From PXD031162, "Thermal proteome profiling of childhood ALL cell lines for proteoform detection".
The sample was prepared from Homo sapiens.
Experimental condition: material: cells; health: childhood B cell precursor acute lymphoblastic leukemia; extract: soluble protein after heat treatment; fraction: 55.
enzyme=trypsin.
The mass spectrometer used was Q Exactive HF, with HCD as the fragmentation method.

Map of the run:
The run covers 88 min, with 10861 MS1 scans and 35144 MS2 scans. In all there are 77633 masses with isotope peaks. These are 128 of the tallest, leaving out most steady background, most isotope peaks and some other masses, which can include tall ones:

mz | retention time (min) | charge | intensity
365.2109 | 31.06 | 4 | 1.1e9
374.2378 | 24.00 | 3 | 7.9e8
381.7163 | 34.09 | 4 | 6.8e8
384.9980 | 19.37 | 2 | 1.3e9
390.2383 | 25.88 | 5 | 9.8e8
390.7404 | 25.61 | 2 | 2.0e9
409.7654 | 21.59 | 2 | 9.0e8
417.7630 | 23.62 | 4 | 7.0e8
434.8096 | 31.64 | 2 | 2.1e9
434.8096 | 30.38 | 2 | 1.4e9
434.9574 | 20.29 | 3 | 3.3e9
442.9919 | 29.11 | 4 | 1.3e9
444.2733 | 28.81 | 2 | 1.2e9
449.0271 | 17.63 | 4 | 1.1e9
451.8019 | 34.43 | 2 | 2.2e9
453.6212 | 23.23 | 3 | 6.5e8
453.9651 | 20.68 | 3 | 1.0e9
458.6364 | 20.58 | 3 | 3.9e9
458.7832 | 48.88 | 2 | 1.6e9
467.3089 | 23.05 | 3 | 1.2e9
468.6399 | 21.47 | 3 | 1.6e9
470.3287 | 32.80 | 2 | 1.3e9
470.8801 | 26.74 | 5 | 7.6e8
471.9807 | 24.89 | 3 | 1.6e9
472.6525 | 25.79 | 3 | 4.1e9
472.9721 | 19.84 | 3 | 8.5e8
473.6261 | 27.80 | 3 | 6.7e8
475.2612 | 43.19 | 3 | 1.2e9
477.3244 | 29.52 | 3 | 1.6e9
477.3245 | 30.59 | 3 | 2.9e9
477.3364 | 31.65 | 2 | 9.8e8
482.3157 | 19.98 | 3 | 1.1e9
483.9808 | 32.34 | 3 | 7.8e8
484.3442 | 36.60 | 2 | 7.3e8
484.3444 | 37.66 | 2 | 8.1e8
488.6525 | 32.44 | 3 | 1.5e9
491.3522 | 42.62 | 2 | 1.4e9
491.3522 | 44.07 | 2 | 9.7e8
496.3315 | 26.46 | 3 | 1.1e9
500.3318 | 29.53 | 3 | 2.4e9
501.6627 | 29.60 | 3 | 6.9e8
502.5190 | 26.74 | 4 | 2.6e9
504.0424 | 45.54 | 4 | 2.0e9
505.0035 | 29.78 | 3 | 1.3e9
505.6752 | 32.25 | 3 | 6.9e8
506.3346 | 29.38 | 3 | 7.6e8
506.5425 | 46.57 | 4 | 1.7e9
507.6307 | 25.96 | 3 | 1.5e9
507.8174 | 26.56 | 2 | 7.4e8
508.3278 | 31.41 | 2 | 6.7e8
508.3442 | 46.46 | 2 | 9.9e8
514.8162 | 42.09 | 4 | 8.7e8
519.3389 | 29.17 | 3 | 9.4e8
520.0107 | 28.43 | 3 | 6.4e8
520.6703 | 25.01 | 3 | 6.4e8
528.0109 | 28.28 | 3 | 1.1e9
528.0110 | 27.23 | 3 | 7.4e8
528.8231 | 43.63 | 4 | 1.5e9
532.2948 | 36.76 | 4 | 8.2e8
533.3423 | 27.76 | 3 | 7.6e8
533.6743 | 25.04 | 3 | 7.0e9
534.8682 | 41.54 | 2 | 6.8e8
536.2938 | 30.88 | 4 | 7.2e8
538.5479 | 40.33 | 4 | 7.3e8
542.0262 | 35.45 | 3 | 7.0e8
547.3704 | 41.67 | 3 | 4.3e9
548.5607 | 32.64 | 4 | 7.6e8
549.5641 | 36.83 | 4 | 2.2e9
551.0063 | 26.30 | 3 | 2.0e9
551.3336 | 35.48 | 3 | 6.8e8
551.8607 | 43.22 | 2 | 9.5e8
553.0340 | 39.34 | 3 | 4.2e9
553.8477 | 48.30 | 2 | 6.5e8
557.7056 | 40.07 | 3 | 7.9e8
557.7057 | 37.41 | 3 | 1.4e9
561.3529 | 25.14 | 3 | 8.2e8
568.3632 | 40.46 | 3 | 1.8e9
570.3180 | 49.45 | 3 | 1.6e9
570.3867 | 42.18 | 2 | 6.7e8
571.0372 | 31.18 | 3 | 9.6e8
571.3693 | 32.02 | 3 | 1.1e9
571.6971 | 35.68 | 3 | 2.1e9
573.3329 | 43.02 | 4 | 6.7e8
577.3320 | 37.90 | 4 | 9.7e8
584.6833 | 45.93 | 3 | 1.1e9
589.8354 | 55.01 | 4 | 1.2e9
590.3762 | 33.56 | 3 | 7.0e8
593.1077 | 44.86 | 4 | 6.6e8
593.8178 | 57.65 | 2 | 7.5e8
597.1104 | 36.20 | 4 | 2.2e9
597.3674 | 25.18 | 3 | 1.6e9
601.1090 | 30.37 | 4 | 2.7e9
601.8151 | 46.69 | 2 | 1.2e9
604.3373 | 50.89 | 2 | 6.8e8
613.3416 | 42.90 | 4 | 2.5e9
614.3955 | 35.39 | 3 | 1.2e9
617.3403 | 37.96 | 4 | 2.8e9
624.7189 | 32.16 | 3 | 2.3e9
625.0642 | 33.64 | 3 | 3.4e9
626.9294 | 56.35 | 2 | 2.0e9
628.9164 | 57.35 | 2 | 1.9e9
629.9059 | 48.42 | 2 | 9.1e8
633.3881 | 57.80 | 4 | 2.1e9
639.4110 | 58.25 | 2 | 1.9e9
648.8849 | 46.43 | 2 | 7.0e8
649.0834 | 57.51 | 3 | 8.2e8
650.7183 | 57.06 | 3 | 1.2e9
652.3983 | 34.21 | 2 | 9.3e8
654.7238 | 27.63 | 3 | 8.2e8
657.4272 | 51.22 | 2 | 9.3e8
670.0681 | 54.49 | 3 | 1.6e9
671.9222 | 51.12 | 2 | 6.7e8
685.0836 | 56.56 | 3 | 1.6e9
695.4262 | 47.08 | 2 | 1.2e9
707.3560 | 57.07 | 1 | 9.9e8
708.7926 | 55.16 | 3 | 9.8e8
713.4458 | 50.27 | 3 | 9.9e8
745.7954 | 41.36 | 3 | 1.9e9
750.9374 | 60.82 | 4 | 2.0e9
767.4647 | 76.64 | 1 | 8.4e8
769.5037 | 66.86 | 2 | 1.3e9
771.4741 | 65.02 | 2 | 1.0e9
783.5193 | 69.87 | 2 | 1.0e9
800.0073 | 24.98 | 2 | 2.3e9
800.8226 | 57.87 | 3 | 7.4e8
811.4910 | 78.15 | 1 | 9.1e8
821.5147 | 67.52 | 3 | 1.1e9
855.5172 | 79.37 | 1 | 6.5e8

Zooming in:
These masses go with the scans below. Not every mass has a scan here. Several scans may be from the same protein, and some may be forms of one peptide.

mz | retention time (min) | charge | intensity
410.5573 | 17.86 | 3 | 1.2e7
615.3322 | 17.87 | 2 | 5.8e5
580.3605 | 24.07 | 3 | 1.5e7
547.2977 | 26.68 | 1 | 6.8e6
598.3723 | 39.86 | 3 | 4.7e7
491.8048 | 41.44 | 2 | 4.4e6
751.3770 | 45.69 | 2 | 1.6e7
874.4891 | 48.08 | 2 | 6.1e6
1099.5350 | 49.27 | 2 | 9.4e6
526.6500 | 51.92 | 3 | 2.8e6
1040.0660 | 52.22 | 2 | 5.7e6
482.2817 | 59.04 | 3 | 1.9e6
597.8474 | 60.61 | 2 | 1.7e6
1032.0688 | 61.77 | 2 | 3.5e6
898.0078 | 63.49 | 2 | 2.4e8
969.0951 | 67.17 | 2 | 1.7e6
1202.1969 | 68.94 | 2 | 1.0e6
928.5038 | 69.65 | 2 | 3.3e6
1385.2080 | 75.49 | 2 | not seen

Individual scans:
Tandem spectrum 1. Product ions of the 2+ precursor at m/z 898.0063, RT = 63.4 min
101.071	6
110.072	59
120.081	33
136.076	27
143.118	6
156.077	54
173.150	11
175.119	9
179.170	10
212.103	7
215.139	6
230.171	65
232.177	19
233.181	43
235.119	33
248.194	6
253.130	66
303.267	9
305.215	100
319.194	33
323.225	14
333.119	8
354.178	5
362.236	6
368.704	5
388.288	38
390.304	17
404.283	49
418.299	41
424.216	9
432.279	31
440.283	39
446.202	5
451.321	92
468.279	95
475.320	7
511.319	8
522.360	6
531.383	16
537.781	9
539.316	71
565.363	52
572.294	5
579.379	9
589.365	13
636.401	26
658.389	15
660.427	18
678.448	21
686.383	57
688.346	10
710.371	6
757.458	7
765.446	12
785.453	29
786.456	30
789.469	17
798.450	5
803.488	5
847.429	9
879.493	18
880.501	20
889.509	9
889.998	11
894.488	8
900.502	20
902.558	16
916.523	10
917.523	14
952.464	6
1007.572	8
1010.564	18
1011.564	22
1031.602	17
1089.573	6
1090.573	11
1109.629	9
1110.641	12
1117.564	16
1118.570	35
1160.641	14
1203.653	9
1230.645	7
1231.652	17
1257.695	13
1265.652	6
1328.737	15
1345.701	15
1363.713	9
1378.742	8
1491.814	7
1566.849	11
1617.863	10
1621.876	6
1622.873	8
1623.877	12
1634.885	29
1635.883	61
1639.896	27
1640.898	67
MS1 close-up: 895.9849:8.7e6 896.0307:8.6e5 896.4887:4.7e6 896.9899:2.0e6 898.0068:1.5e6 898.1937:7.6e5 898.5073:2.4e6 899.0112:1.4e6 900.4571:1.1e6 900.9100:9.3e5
Matches:
1. [TMTpro]-YAFVNW[Dioxidation]INK[TMTpro], 90%
Source protein: Plastin-2 (LCP1, P13796) (or a close relative)
Matched peaks:
120.081  imm(F)
136.076  imm(Y)
305.215  whole tag
440.283  a1
446.202  int NW[Dioxidation]I
451.321  y1
468.279  b1
511.319  a2
539.316  b2
565.363  y2
658.389  a3
678.448  y3
686.383  b3
757.458  a4
785.453  b4
879.493  y4-17
880.501  y4-17+i
1010.564  y5
1011.564  y5+i
1089.573  a6
1109.629  y6
1117.564  b6
1230.645  b7

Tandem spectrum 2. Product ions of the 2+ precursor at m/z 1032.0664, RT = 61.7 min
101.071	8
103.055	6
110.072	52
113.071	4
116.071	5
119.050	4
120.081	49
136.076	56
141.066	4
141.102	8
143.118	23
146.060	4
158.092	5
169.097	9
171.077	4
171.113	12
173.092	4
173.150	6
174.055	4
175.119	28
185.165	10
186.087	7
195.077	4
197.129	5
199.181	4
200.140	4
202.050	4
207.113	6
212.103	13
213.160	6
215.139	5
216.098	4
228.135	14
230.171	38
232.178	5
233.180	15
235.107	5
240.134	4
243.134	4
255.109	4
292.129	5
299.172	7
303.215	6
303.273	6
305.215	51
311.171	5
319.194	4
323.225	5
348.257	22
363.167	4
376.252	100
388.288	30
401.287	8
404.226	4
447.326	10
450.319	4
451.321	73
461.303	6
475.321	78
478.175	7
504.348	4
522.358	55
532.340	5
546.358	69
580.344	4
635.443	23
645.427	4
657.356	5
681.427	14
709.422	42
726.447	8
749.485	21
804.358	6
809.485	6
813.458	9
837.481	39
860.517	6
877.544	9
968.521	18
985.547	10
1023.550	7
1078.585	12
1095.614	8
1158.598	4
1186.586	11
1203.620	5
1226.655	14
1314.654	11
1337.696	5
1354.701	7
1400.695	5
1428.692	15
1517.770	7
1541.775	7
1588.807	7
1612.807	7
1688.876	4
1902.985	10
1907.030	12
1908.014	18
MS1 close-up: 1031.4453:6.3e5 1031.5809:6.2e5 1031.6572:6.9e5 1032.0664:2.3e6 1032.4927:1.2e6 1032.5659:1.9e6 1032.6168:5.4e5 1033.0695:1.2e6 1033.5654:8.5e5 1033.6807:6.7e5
Matches:
1. [TMTpro]-AVAYQMW[Dioxidation]QNLAK[TMTpro], 90%
Source protein: Marginal zone B- and B1-cell-specific protein (MZB1, Q8WU39)
Matched peaks:
101.071  imm(Q)
136.076  imm(Y)
143.118  int VA-28
171.113  int VA
200.140  int NL-28
207.113  int AY-28
228.135  int NL
235.107  int AY
292.129  int YQ
299.172  int NLA
305.215  whole tag
348.257  a1
363.167  int AYQ
376.252  b1
447.326  a2
451.321  y1
475.321  b2
478.175  int QMW[Dioxidation]
504.348  y2-18
522.358  y2
546.358  b3
635.443  y3
681.427  a4
709.422  b4
749.485  y4
809.485  a5
837.481  b5
860.517  y5-17
877.544  y5
968.521  b6
1023.550  precursor-17^2
1078.585  y6-17
1095.614  y6
1158.598  a7
1186.586  b7
1226.655  y7
1314.654  b8
1337.696  y8-17
1354.701  y8
1400.695  a9
1428.692  b9
1517.770  y9
1541.775  b10
1588.807  y10
1612.807  b11

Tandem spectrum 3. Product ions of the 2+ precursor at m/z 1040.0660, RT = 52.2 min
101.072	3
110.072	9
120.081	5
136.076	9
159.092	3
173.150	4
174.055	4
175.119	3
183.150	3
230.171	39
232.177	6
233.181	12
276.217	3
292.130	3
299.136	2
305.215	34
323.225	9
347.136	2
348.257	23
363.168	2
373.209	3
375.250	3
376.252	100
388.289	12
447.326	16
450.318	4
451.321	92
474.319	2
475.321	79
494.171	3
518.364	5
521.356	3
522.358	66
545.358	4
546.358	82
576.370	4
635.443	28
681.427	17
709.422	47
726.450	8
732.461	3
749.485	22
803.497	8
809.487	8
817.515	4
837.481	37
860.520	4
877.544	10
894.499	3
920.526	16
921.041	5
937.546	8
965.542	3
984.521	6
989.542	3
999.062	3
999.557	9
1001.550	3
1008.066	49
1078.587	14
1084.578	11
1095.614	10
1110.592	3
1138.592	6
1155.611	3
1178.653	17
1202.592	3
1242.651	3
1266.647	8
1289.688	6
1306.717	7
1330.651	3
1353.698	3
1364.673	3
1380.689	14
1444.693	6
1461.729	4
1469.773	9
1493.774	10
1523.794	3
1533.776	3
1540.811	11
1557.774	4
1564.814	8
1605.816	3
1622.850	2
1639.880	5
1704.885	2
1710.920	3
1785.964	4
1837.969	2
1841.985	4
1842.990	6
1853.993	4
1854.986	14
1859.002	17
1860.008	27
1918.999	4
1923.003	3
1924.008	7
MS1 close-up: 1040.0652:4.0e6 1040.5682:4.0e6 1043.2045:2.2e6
Against scan 2, this peptide measures about 16.00 Da heavier. Recurring here: scan 2's b4, b5, y1, y2, y3, y4, y5 and y6. Moved by the same mass: that scan's b6 to 984.521, b7 to 1202.592, b8 to 1330.651, b9 to 1444.693, b10 to 1557.774.
Matches:
1. [TMTpro]-AVAYQM[Oxidation]W[Dioxidation]QNLAK[TMTpro], 90%
Source protein: Marginal zone B- and B1-cell-specific protein (MZB1, Q8WU39)
Matched peaks:
101.072  imm(Q)
136.076  imm(Y)
159.092  imm(W)
292.130  int YQ
305.215  whole tag
347.136  int W[Dioxidation]Q
348.257  a1
363.168  int AYQ
376.252  b1
447.326  a2
451.321  y1
475.321  b2
494.171  int QM[Oxidation]W[Dioxidation]
518.364  a3
522.358  y2
546.358  b3
635.443  y3
681.427  a4
709.422  b4
732.461  y4-17
749.485  y4
809.487  a5
837.481  b5
860.520  y5-17
877.544  y5
984.521  b6
1008.066  precursor-64^2
1078.587  y6-17
1095.614  y6
1138.592  b7-64
1178.653  y7-64
1202.592  b7
1242.651  y7
1266.647  b8-64
1306.717  y8-64
1330.651  b8
1380.689  b9-64
1444.693  b9
1469.773  y9-64
1493.774  b10-64
1533.776  y9
1540.811  y10-64
1557.774  b10
1564.814  b11-64
1639.880  y11-64

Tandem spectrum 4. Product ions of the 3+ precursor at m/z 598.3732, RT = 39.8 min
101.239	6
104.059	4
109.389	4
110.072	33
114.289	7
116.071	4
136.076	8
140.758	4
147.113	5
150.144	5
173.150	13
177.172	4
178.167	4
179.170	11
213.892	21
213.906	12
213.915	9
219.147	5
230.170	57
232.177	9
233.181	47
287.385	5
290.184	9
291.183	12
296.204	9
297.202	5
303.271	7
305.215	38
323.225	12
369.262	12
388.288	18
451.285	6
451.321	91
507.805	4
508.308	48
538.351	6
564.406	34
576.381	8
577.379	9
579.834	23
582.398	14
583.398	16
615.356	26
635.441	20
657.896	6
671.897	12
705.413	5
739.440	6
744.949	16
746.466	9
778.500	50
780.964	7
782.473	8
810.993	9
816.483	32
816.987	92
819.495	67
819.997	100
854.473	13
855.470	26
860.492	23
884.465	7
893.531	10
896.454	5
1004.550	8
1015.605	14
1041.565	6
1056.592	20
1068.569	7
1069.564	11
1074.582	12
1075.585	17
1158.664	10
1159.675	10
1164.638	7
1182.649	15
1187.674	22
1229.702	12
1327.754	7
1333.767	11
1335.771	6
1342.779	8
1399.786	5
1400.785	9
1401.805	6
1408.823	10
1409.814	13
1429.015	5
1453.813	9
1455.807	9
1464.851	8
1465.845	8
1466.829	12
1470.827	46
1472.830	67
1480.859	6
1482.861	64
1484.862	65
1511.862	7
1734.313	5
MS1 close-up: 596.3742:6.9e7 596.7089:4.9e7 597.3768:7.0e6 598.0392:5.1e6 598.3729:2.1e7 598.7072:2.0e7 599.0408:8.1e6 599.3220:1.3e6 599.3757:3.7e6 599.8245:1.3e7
Matches:
1. [TMTpro]-K[TMTpro]YDE[Methyl]AIK[TMTpro], 90%
Source protein: N-alpha-acetyltransferase 15, NatA auxiliary subunit (NAA15, Q9BXJ9) (or a close relative)
Matched peaks:
136.076  imm(Y)
305.215  whole tag
369.262  b1^2
451.321  y1
508.308  b3^2
564.406  y2
579.834  b4^2
615.356  b5^2
635.441  y3
671.897  b6^2
778.500  y4
893.531  y5
1015.605  b3
1056.592  y6
1158.664  b4
1159.675  b4+i
1229.702  b5
1342.779  b6

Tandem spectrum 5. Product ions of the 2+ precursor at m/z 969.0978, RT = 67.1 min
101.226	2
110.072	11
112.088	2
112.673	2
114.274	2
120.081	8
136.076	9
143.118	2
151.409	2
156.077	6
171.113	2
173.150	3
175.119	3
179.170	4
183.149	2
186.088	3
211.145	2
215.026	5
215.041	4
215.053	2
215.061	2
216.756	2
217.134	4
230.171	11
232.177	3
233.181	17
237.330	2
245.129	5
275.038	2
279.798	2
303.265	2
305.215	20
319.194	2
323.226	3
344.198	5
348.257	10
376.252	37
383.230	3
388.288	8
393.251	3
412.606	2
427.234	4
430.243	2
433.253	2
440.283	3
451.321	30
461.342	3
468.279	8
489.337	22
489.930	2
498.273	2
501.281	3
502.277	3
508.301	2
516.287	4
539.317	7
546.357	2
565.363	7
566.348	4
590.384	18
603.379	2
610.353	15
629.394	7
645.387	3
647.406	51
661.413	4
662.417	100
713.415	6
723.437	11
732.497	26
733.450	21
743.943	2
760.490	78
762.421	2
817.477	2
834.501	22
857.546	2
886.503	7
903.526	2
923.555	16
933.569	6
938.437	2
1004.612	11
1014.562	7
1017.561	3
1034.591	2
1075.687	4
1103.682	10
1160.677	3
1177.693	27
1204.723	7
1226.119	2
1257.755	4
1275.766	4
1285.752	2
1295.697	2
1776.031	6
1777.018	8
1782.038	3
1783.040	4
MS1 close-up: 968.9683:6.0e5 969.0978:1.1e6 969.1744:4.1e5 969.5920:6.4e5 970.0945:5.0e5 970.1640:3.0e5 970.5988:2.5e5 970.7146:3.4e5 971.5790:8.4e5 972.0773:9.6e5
Matches:
1. [TMTpro]-ALTGLPFVTAPNK[TMTpro], 90%
Source protein: Fumarate hydratase, mitochondrial (FH, P07954)
Matched peaks:
120.081  imm(F)
143.118  int GL-28
171.113  int GL
183.149  int LP-28
211.145  int LP
217.134  int PF-28
245.129  int PF
305.215  whole tag
344.198  int PFV
348.257  a1
376.252  b1
451.321  y1
461.342  a2
489.337  b2
565.363  y2
590.384  b3
629.394  b4-18
645.387  y3-17
647.406  b4
662.417  y3
732.497  a5
733.450  y4
760.490  b5
817.477  y5-17
834.501  y5
857.546  b6
933.569  y6
1004.612  b7
1075.687  a8
1103.682  b8
1177.693  y8
1204.723  b9
1257.755  b10-18
1275.766  b10

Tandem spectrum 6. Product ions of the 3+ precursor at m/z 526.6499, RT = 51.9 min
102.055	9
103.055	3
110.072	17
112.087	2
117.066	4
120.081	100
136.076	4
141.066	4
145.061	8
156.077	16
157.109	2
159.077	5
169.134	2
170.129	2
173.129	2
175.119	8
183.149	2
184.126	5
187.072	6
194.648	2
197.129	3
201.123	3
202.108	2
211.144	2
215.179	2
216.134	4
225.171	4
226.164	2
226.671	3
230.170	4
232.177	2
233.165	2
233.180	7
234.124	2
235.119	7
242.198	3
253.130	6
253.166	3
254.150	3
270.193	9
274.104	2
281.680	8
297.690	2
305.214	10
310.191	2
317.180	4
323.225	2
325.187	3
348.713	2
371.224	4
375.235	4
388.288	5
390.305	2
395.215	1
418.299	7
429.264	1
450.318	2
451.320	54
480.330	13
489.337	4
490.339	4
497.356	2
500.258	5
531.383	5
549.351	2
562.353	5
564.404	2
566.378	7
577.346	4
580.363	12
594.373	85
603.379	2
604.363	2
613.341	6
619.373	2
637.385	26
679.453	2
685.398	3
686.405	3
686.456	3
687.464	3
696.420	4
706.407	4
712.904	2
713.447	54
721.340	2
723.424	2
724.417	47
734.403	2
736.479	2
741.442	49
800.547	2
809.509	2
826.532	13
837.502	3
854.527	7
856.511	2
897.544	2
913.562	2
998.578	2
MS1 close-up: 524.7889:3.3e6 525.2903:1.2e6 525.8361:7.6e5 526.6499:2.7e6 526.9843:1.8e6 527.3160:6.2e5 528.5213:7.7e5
Matches:
1. RLPLNFLSGEK[TMTpro], 99%
Source protein: N-alpha-acetyltransferase 15, NatA auxiliary subunit (NAA15, Q9BXJ9)
Matched peaks:
102.055  imm(E)
112.087  imm(R-17)
117.066  int SG-28
120.081  imm(F)
145.061  int SG
159.077  int GE-28
173.129  int LS-28
175.119  b3-18^2
183.149  int LP-28
184.126  b3^2
187.072  int GE
201.123  int LS
211.144  int LP
226.164  y1^2
242.198  a2
253.166  b2-17
270.193  b2
274.104  int SGE
281.680  y2-18^2
297.690  b5^2
305.214  whole tag
310.191  y3-18^2
325.187  int PLN
371.224  b6^2
451.320  y1
480.330  b4
562.353  y2-18
566.378  a5
577.346  b5-17
580.363  y2
594.373  b5
619.373  y3-18
637.385  y3
706.407  y4-18
713.447  a6
723.424  b6-18
724.417  y4
741.442  b6
826.532  a7
837.502  y5
854.527  b7
998.578  b9

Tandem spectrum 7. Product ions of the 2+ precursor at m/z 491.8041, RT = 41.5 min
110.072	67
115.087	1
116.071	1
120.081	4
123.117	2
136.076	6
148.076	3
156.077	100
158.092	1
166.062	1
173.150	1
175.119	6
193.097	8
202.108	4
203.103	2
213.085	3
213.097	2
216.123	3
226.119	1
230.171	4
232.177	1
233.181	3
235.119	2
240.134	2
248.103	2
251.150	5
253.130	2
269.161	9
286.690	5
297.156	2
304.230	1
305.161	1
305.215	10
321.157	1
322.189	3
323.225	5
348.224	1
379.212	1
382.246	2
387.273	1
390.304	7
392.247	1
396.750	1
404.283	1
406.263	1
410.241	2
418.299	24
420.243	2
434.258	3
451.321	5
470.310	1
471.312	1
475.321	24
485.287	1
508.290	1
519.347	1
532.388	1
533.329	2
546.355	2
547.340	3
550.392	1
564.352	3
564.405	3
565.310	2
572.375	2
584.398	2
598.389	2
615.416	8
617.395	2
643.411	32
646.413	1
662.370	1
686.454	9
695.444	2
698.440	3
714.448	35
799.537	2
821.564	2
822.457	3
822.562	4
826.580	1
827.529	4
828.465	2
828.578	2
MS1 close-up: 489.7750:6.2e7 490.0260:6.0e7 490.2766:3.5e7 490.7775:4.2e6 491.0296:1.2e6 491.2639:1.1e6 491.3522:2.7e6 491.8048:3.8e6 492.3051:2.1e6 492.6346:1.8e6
Matches:
1. [TMTpro]-LGPAALH, 95%
Source protein: ATPase family gene 2 protein homolog B (AFG2B, Q9BVQ7)
Matched peaks:
110.072  imm(H)
156.077  y1
226.119  int GPA
240.134  int PAA
251.150  y2-18
269.161  y2
297.156  int GPAA
305.215  whole tag
322.189  y3-18
390.304  a1
418.299  b1
475.321  b2
508.290  y5
565.310  y6
572.375  b3
615.416  a4
643.411  b4
686.454  a5
714.448  b5
799.537  a6
827.529  b6

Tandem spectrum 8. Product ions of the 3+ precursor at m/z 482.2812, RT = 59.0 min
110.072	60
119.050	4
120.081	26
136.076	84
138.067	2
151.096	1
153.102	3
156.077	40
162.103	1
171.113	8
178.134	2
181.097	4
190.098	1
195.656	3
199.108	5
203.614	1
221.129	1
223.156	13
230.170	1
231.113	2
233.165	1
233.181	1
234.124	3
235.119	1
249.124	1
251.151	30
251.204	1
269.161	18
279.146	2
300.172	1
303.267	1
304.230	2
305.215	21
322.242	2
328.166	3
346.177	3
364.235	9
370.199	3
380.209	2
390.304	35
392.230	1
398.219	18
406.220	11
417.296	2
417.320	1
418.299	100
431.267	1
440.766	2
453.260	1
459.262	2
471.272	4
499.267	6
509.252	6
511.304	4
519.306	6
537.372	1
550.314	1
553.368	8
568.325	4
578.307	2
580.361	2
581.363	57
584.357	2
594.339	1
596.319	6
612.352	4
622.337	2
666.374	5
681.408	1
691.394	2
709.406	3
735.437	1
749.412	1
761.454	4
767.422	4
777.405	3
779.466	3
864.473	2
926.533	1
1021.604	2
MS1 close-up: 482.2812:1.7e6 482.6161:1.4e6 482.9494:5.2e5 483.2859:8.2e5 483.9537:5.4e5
Matches:
1. [TMTpro]-IYPTFLHLH, 99%
Source protein: FACT complex subunit SSRP1 (SSRP1, Q08945)
Matched peaks:
110.072  imm(H)
120.081  imm(F)
136.076  imm(Y)
138.067  y1-18
156.077  y1
171.113  int PT-28
181.097  int PT-18
199.108  int PT
203.614  y3^2
221.129  int TF-28
231.113  int TF-18
249.124  int TF
251.151  y2-18
269.161  y2
305.215  whole tag
328.166  int PTF-18
346.177  int PTF
364.235  int LHL
390.304  a1
398.219  int FLH
406.220  y3
418.299  b1
459.262  int PTFL
499.267  int TFLH
511.304  int FLHL
519.306  y4
553.368  a2
581.363  b2
596.319  int PTFLH
666.374  y5
709.406  int PTFLHL
749.412  y6-18
761.454  b4-18
767.422  y6
779.466  b4
864.473  y7
926.533  b5
1021.604  b6-18

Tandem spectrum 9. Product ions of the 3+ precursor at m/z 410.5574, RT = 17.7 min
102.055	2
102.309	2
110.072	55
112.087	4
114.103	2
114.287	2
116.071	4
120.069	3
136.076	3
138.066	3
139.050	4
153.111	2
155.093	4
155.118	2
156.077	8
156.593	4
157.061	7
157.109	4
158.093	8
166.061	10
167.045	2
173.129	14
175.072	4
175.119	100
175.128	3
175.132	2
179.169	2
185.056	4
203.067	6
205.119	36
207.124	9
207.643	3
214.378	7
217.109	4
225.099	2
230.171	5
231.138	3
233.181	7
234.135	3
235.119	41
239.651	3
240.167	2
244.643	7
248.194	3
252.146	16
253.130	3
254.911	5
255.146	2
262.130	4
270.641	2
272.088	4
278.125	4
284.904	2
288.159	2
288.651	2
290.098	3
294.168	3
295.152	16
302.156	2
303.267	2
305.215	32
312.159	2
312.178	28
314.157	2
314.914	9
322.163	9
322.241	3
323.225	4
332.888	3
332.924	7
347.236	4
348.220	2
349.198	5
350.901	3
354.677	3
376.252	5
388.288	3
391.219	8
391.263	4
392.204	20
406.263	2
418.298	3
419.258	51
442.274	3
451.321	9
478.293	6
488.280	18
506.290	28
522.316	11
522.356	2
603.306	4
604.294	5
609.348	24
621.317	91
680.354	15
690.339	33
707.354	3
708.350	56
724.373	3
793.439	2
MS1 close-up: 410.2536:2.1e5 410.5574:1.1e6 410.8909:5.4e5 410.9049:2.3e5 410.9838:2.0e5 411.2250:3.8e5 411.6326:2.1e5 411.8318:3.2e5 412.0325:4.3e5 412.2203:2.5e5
Matches:
1. [TMTpro]-NSDSLPHR, 99%
Source protein: N-alpha-acetyltransferase 15, NatA auxiliary subunit (NAA15, Q9BXJ9)
Matched peaks:
110.072  imm(H)
112.087  imm(R-17)
156.593  y2^2
157.109  y1-18
158.093  y1-17
175.072  int SD-28
175.119  y1
185.056  int SD-18
203.067  int SD
205.119  y3^2
207.124  int PH-28
235.119  int PH
272.088  int SDS-18
290.098  int SDS
294.168  y2-18
295.152  y2-17
305.215  whole tag
312.178  y2
391.219  y3-18
391.263  a1
392.204  y3-17
419.258  b1
478.293  a2
488.280  b2-18
506.290  b2
522.316  y4
603.306  b3-18
604.294  b3-17
609.348  y5
621.317  b3
680.354  a4
690.339  b4-18
707.354  y6-17
708.350  b4
724.373  y6

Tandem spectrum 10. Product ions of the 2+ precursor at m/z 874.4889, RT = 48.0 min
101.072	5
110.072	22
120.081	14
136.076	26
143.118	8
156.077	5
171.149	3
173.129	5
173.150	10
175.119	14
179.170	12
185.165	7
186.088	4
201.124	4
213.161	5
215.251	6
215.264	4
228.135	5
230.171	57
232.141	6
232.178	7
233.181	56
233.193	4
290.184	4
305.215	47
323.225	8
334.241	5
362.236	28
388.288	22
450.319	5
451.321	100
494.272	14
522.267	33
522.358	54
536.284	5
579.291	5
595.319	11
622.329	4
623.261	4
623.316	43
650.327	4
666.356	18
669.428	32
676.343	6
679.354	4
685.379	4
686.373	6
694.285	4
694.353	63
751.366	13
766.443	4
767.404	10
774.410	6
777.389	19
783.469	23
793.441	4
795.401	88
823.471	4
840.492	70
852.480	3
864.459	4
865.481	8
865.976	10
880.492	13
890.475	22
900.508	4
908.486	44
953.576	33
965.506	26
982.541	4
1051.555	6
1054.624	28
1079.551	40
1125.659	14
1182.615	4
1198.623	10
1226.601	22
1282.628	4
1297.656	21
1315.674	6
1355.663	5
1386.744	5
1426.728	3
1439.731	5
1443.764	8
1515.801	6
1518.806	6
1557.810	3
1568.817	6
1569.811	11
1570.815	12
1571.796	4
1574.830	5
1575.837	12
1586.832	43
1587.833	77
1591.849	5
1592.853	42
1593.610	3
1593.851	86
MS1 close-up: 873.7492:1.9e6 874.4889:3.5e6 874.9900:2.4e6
Matches:
1. [TMTpro]-GC[Carbamidomethyl]TATLGNFAK[TMTpro], 99%
Source protein: Small ribosomal subunit protein uS5 (RPS2, P15880)
Matched peaks:
120.081  imm(F)
305.215  whole tag
334.241  a1
362.236  b1
451.321  y1
494.272  a2
522.267  b2
522.358  y2
595.319  a3
623.316  b3
666.356  a4
669.428  y3
676.343  b4-18
694.353  b4
766.443  y4-17
767.404  a5
777.389  b5-18
783.469  y4
795.401  b5
823.471  y5-17
840.492  y5
865.481  precursor-18^2
865.976  precursor-17^2
880.492  a6
890.475  b6-18
908.486  b6
953.576  y6
965.506  b7
1051.555  a8
1054.624  y7
1079.551  b8
1125.659  y8
1297.656  b10
1386.744  y10

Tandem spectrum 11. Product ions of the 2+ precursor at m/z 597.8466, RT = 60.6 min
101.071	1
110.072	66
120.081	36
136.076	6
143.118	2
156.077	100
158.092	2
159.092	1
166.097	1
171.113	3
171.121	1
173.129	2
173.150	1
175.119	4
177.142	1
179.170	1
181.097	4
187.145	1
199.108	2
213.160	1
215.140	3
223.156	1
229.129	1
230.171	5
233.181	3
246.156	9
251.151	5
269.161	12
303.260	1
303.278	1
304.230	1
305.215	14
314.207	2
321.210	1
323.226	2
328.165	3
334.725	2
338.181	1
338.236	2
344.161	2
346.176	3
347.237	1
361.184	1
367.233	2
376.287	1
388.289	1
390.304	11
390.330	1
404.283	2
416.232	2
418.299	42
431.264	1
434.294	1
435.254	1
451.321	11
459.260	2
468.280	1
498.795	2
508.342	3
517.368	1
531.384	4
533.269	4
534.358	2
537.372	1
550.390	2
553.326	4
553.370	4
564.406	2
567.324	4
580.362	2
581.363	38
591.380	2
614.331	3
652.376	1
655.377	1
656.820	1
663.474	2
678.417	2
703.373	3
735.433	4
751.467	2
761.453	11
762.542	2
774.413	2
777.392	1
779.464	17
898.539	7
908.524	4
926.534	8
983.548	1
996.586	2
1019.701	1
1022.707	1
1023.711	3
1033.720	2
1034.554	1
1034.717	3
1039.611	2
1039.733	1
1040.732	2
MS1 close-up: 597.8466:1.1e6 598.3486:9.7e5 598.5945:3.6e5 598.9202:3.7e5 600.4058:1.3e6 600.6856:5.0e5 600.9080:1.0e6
Against scan 8, the neutral mass is about 250.14 Da lighter. Shared peaks include that scan's b1, b2, b4, b5, y1 and y2. Shifted by that mass: that scan's y5 to 416.232 (y3 here), y7 to 614.331 (y5 here).
Matches:
1. [TMTpro]-IYPTFLH, 95%
Source protein: FACT complex subunit SSRP1 (SSRP1, Q08945)
Matched peaks:
110.072  imm(H)
120.081  imm(F)
136.076  imm(Y)
156.077  y1
171.113  int PT-28
181.097  int PT-18
199.108  int PT
251.151  y2-18
269.161  y2
305.215  whole tag
328.165  int PTF-18
346.176  int PTF
390.304  a1
416.232  y3
418.299  b1
459.260  int PTFL
553.370  a2
581.363  b2
614.331  y5
678.417  b3
751.467  a4
761.453  b4-18
777.392  y6
779.464  b4
898.539  a5
908.524  b5-18
926.534  b5
1039.611  b6

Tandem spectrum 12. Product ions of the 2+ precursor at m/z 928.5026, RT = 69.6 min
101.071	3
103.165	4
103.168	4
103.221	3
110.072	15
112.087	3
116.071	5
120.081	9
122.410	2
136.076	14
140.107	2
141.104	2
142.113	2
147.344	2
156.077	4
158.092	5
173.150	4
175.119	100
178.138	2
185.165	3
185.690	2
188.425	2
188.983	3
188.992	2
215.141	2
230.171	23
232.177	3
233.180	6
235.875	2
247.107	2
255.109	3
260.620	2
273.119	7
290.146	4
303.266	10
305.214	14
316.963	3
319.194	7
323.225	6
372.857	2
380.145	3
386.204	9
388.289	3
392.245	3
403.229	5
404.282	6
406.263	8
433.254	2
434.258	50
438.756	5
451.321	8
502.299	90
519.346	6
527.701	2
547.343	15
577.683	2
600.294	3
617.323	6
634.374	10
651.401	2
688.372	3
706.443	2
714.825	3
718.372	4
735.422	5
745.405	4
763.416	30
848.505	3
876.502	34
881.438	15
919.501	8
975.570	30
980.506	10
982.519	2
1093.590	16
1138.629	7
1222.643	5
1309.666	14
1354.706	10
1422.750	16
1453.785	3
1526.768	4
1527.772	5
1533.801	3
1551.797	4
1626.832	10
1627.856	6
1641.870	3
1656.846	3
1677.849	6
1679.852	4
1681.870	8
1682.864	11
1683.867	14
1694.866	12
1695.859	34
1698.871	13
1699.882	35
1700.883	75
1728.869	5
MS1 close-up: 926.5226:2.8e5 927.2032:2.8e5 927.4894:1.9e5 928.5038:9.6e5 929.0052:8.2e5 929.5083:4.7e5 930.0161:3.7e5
Matches:
1. [TMTpro]-ELSELVYTDVLDR, 99%
Source protein: Marginal zone B- and B1-cell-specific protein (MZB1, Q8WU39)
Matched peaks:
112.087  imm(R-17)
136.076  imm(Y)
158.092  y1-17
175.119  y1
273.119  y2-17
290.146  y2
305.214  whole tag
380.145  int YTD
386.204  y3-17
403.229  y3
406.263  a1
434.258  b1
502.299  y4
519.346  a2
547.343  b2
600.294  y5-17
617.323  y5
634.374  b3
718.372  y6
735.422  a4
745.405  b4-18
763.416  b4
848.505  a5
876.502  b5
881.438  y7
919.501  precursor-18^2
975.570  b6
980.506  y8
1093.590  y9
1138.629  b7
1222.643  y10
1309.666  y11
1354.706  b9
1422.750  y12
1453.785  b10

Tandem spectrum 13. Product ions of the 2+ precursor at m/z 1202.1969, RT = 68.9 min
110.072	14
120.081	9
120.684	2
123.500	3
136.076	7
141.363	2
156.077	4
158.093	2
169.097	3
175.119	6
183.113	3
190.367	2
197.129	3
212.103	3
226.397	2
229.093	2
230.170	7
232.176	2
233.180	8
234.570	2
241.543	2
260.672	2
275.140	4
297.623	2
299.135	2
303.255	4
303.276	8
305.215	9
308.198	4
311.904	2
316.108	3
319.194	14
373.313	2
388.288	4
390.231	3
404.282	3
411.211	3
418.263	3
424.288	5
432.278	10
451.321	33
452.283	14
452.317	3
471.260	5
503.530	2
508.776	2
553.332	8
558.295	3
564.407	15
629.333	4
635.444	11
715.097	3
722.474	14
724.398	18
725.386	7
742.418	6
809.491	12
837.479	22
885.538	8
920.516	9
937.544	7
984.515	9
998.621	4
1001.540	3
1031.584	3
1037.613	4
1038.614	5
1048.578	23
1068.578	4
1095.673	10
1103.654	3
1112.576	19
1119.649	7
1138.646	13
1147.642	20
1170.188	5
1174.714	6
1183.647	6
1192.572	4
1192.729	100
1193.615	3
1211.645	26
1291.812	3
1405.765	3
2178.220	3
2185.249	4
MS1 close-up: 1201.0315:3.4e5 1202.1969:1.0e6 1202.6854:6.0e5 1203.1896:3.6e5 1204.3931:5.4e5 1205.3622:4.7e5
Matches:
1. [TMTpro]-FTGNIM[Oxidation]QVPPLYSALK[TMTpro], 90%
Source protein: Pseudouridylate synthase TRUB1 (TRUB1, Q8WWH5)
Matched peaks:
120.081  imm(F)
136.076  imm(Y)
197.129  int VP
305.215  whole tag
308.198  int PPL
424.288  a1
451.321  y1
452.283  b1
471.260  int PPLY
553.332  b2
558.295  int PPLYS
564.407  y2
629.333  int PPLYSA
635.444  y3
722.474  y4
724.398  b4
809.491  a5
837.479  b5
885.538  y5
920.516  b6-64
984.515  b6
998.621  y6
1048.578  b7-64
1095.673  y7
1112.576  b7
1147.642  b8-64
1170.188  precursor-64^2
1174.714  y8-18
1183.647  a8
1192.729  y8
1211.645  b8
1291.812  y9
1405.765  b10

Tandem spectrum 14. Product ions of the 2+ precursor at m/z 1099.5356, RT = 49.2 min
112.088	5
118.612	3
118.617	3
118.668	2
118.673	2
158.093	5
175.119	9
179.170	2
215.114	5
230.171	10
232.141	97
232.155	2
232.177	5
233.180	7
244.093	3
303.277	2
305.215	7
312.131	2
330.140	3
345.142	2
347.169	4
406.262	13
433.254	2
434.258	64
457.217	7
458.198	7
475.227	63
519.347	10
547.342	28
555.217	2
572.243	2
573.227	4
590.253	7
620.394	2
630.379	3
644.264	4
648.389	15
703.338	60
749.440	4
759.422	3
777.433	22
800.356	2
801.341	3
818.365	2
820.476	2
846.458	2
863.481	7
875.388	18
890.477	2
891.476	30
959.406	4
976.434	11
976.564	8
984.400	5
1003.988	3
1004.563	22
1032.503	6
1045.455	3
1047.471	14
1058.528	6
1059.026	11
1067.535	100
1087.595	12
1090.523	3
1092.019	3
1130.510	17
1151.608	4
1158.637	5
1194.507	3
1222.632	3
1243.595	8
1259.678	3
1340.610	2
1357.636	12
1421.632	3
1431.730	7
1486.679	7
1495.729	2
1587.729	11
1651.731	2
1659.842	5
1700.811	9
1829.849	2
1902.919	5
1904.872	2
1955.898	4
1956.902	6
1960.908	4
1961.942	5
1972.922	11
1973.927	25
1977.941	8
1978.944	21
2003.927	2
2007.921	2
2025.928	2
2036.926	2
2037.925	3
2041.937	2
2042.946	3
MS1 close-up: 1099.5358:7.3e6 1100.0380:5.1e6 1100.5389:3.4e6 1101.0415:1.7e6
Matches:
1. [TMTpro]-EITENLM[Oxidation]ATGDLDQDGR, 99%
Source protein: Plastin-2 (LCP1, P13796)
Matched peaks:
112.088  imm(R-17)
158.093  y1-17
175.119  y1
215.114  y2-17
232.141  y2
244.093  int EN
305.215  whole tag
330.140  y3-17
345.142  int TEN
347.169  y3
406.262  a1
434.258  b1
457.217  y4-18
458.198  y4-17
475.227  y4
519.347  a2
547.342  b2
572.243  y5-18
573.227  y5-17
590.253  y5
620.394  a3
630.379  b3-18
648.389  b3
703.338  y6
749.440  a4
759.422  b4-18
777.433  b4
800.356  y7-18
801.341  y7-17
818.365  y7
863.481  a5
875.388  y8
891.476  b5
959.406  y9-17
976.434  y9
976.564  a6
1004.563  b6
1047.471  y10
1067.535  precursor-64^2
1087.595  b7-64
1090.523  precursor-18^2
1130.510  y11-64
1158.637  b8-64
1194.507  y11
1222.632  b8
1243.595  y12-64
1259.678  b9-64
1357.636  y13-64
1421.632  y13
1431.730  b11-64
1486.679  y14-64
1495.729  b11
1587.729  y15-64
1651.731  y15
1659.842  b13-64
1700.811  y16-64
1902.919  b15-64

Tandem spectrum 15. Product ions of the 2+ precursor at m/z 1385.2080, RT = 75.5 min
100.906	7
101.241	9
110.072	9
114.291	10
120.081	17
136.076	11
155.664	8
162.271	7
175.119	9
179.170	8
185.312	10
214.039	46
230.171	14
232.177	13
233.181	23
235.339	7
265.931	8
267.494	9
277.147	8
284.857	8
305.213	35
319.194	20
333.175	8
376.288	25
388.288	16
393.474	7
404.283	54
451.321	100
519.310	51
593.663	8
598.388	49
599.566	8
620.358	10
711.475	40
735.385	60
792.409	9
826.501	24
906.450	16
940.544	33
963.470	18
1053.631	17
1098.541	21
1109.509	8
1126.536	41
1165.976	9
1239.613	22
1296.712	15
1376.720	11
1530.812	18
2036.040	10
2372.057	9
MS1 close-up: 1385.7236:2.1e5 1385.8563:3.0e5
Matches:
1. [TMTpro]-VDTDGNGYISFNELNDLFK[TMTpro], 90%
Source protein: Plastin-2 (LCP1, P13796)
Matched peaks:
120.081  imm(F)
136.076  imm(Y)
305.213  whole tag
376.288  a1
404.283  b1
451.321  y1
519.310  b2
598.388  y2
620.358  b3
711.475  y3
735.385  b4
792.409  b5
826.501  y4
906.450  b6
940.544  y5
963.470  b7
1053.631  y6
1098.541  a8
1109.509  b8-17
1126.536  b8
1239.613  b9
1296.712  y8
1530.812  y10

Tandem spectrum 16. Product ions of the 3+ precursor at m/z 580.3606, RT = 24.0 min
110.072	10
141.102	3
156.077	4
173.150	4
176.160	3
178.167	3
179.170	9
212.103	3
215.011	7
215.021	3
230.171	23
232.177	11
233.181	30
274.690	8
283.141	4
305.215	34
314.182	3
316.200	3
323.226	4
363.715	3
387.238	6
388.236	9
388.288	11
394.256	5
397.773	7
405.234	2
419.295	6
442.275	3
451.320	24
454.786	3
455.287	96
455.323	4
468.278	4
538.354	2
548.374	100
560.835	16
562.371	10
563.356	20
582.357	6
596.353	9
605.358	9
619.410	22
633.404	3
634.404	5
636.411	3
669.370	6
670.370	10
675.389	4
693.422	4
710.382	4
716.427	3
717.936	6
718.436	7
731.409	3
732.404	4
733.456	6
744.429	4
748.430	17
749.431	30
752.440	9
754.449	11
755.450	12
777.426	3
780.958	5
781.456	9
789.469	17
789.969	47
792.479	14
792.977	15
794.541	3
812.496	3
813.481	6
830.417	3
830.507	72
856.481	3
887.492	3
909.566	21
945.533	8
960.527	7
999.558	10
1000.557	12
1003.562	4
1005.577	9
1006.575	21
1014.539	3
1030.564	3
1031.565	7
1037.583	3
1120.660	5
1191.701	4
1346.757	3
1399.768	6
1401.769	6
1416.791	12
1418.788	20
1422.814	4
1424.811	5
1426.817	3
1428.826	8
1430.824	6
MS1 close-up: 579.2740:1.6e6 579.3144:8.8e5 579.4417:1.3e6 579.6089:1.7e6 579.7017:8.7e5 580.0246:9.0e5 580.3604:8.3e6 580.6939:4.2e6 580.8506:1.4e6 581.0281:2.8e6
Matches:
1. [TMTpro]-GK[TMTpro]DPNAPK[TMTpro], 99%
Source protein: FACT complex subunit SSRP1 (SSRP1, Q08945)
Matched peaks:
274.690  y2^2
283.141  int PNA
305.215  whole tag
397.773  b2^2
451.320  y1
455.287  b3^2
548.374  y2
560.835  b5^2
596.353  b6^2
619.410  y3
716.427  y4-17
733.456  y4
794.541  b2
813.481  y5-17
830.507  y5
909.566  b3
945.533  y6
1120.660  b5
1191.701  b6

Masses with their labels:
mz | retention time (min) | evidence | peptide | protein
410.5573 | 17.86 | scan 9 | [TMTpro]-NSDSLPHR | NAA15
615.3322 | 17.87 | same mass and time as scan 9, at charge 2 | [TMTpro]-NSDSLPHR | NAA15
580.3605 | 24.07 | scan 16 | [TMTpro]-GK[TMTpro]DPNAPK[TMTpro] | SSRP1
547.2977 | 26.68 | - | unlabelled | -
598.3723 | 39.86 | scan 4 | [TMTpro]-K[TMTpro]YDE[Methyl]AIK[TMTpro] | NAA15 (or a close relative)
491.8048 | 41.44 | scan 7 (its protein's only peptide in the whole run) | [TMTpro]-LGPAALH | AFG2B (rests on one peptide)
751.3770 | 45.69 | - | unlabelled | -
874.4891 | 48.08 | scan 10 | [TMTpro]-GC[Carbamidomethyl]TATLGNFAK[TMTpro] | RPS2
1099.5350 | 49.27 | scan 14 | [TMTpro]-EITENLM[Oxidation]ATGDLDQDGR | LCP1
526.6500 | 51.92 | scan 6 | RLPLNFLSGEK[TMTpro] | NAA15
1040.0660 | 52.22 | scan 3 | [TMTpro]-AVAYQM[Oxidation]W[Dioxidation]QNLAK[TMTpro] | MZB1
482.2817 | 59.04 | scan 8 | [TMTpro]-IYPTFLHLH | SSRP1
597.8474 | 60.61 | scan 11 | [TMTpro]-IYPTFLH | SSRP1
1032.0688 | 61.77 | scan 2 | [TMTpro]-AVAYQMW[Dioxidation]QNLAK[TMTpro] | MZB1
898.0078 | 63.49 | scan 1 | [TMTpro]-YAFVNW[Dioxidation]INK[TMTpro] | LCP1 (or a close relative)
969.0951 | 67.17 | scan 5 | [TMTpro]-ALTGLPFVTAPNK[TMTpro] | FH
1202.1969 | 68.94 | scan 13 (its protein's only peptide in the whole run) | [TMTpro]-FTGNIM[Oxidation]QVPPLYSALK[TMTpro] | TRUB1 (rests on one peptide)
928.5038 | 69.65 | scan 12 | [TMTpro]-ELSELVYTDVLDR | MZB1
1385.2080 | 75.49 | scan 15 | [TMTpro]-VDTDGNGYISFNELNDLFK[TMTpro] | LCP1

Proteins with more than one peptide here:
- Scans 1, 14 and 15: 3 peptides of Plastin-2 (LCP1, P13796). These scans cover residues 21-39, 52-68 and 124-132 of its 627 residues. 1 of the peptides could also come from a close relative.
- Scans 2, 3 and 12: 2 peptides of Marginal zone B- and B1-cell-specific protein (MZB1, Q8WU39). These scans cover residues 55-66 and 81-93 of its 189 residues.
- Scans 4, 6 and 9: 3 peptides of N-alpha-acetyltransferase 15, NatA auxiliary subunit (NAA15, Q9BXJ9). These scans cover residues 95-101, 295-305 and 758-765 of its 866 residues. 1 of the peptides could also come from a close relative.
- Scans 8, 11 and 16: 3 peptides of FACT complex subunit SSRP1 (SSRP1, Q08945). These scans cover residues 218-226 and 541-548 of its 709 residues.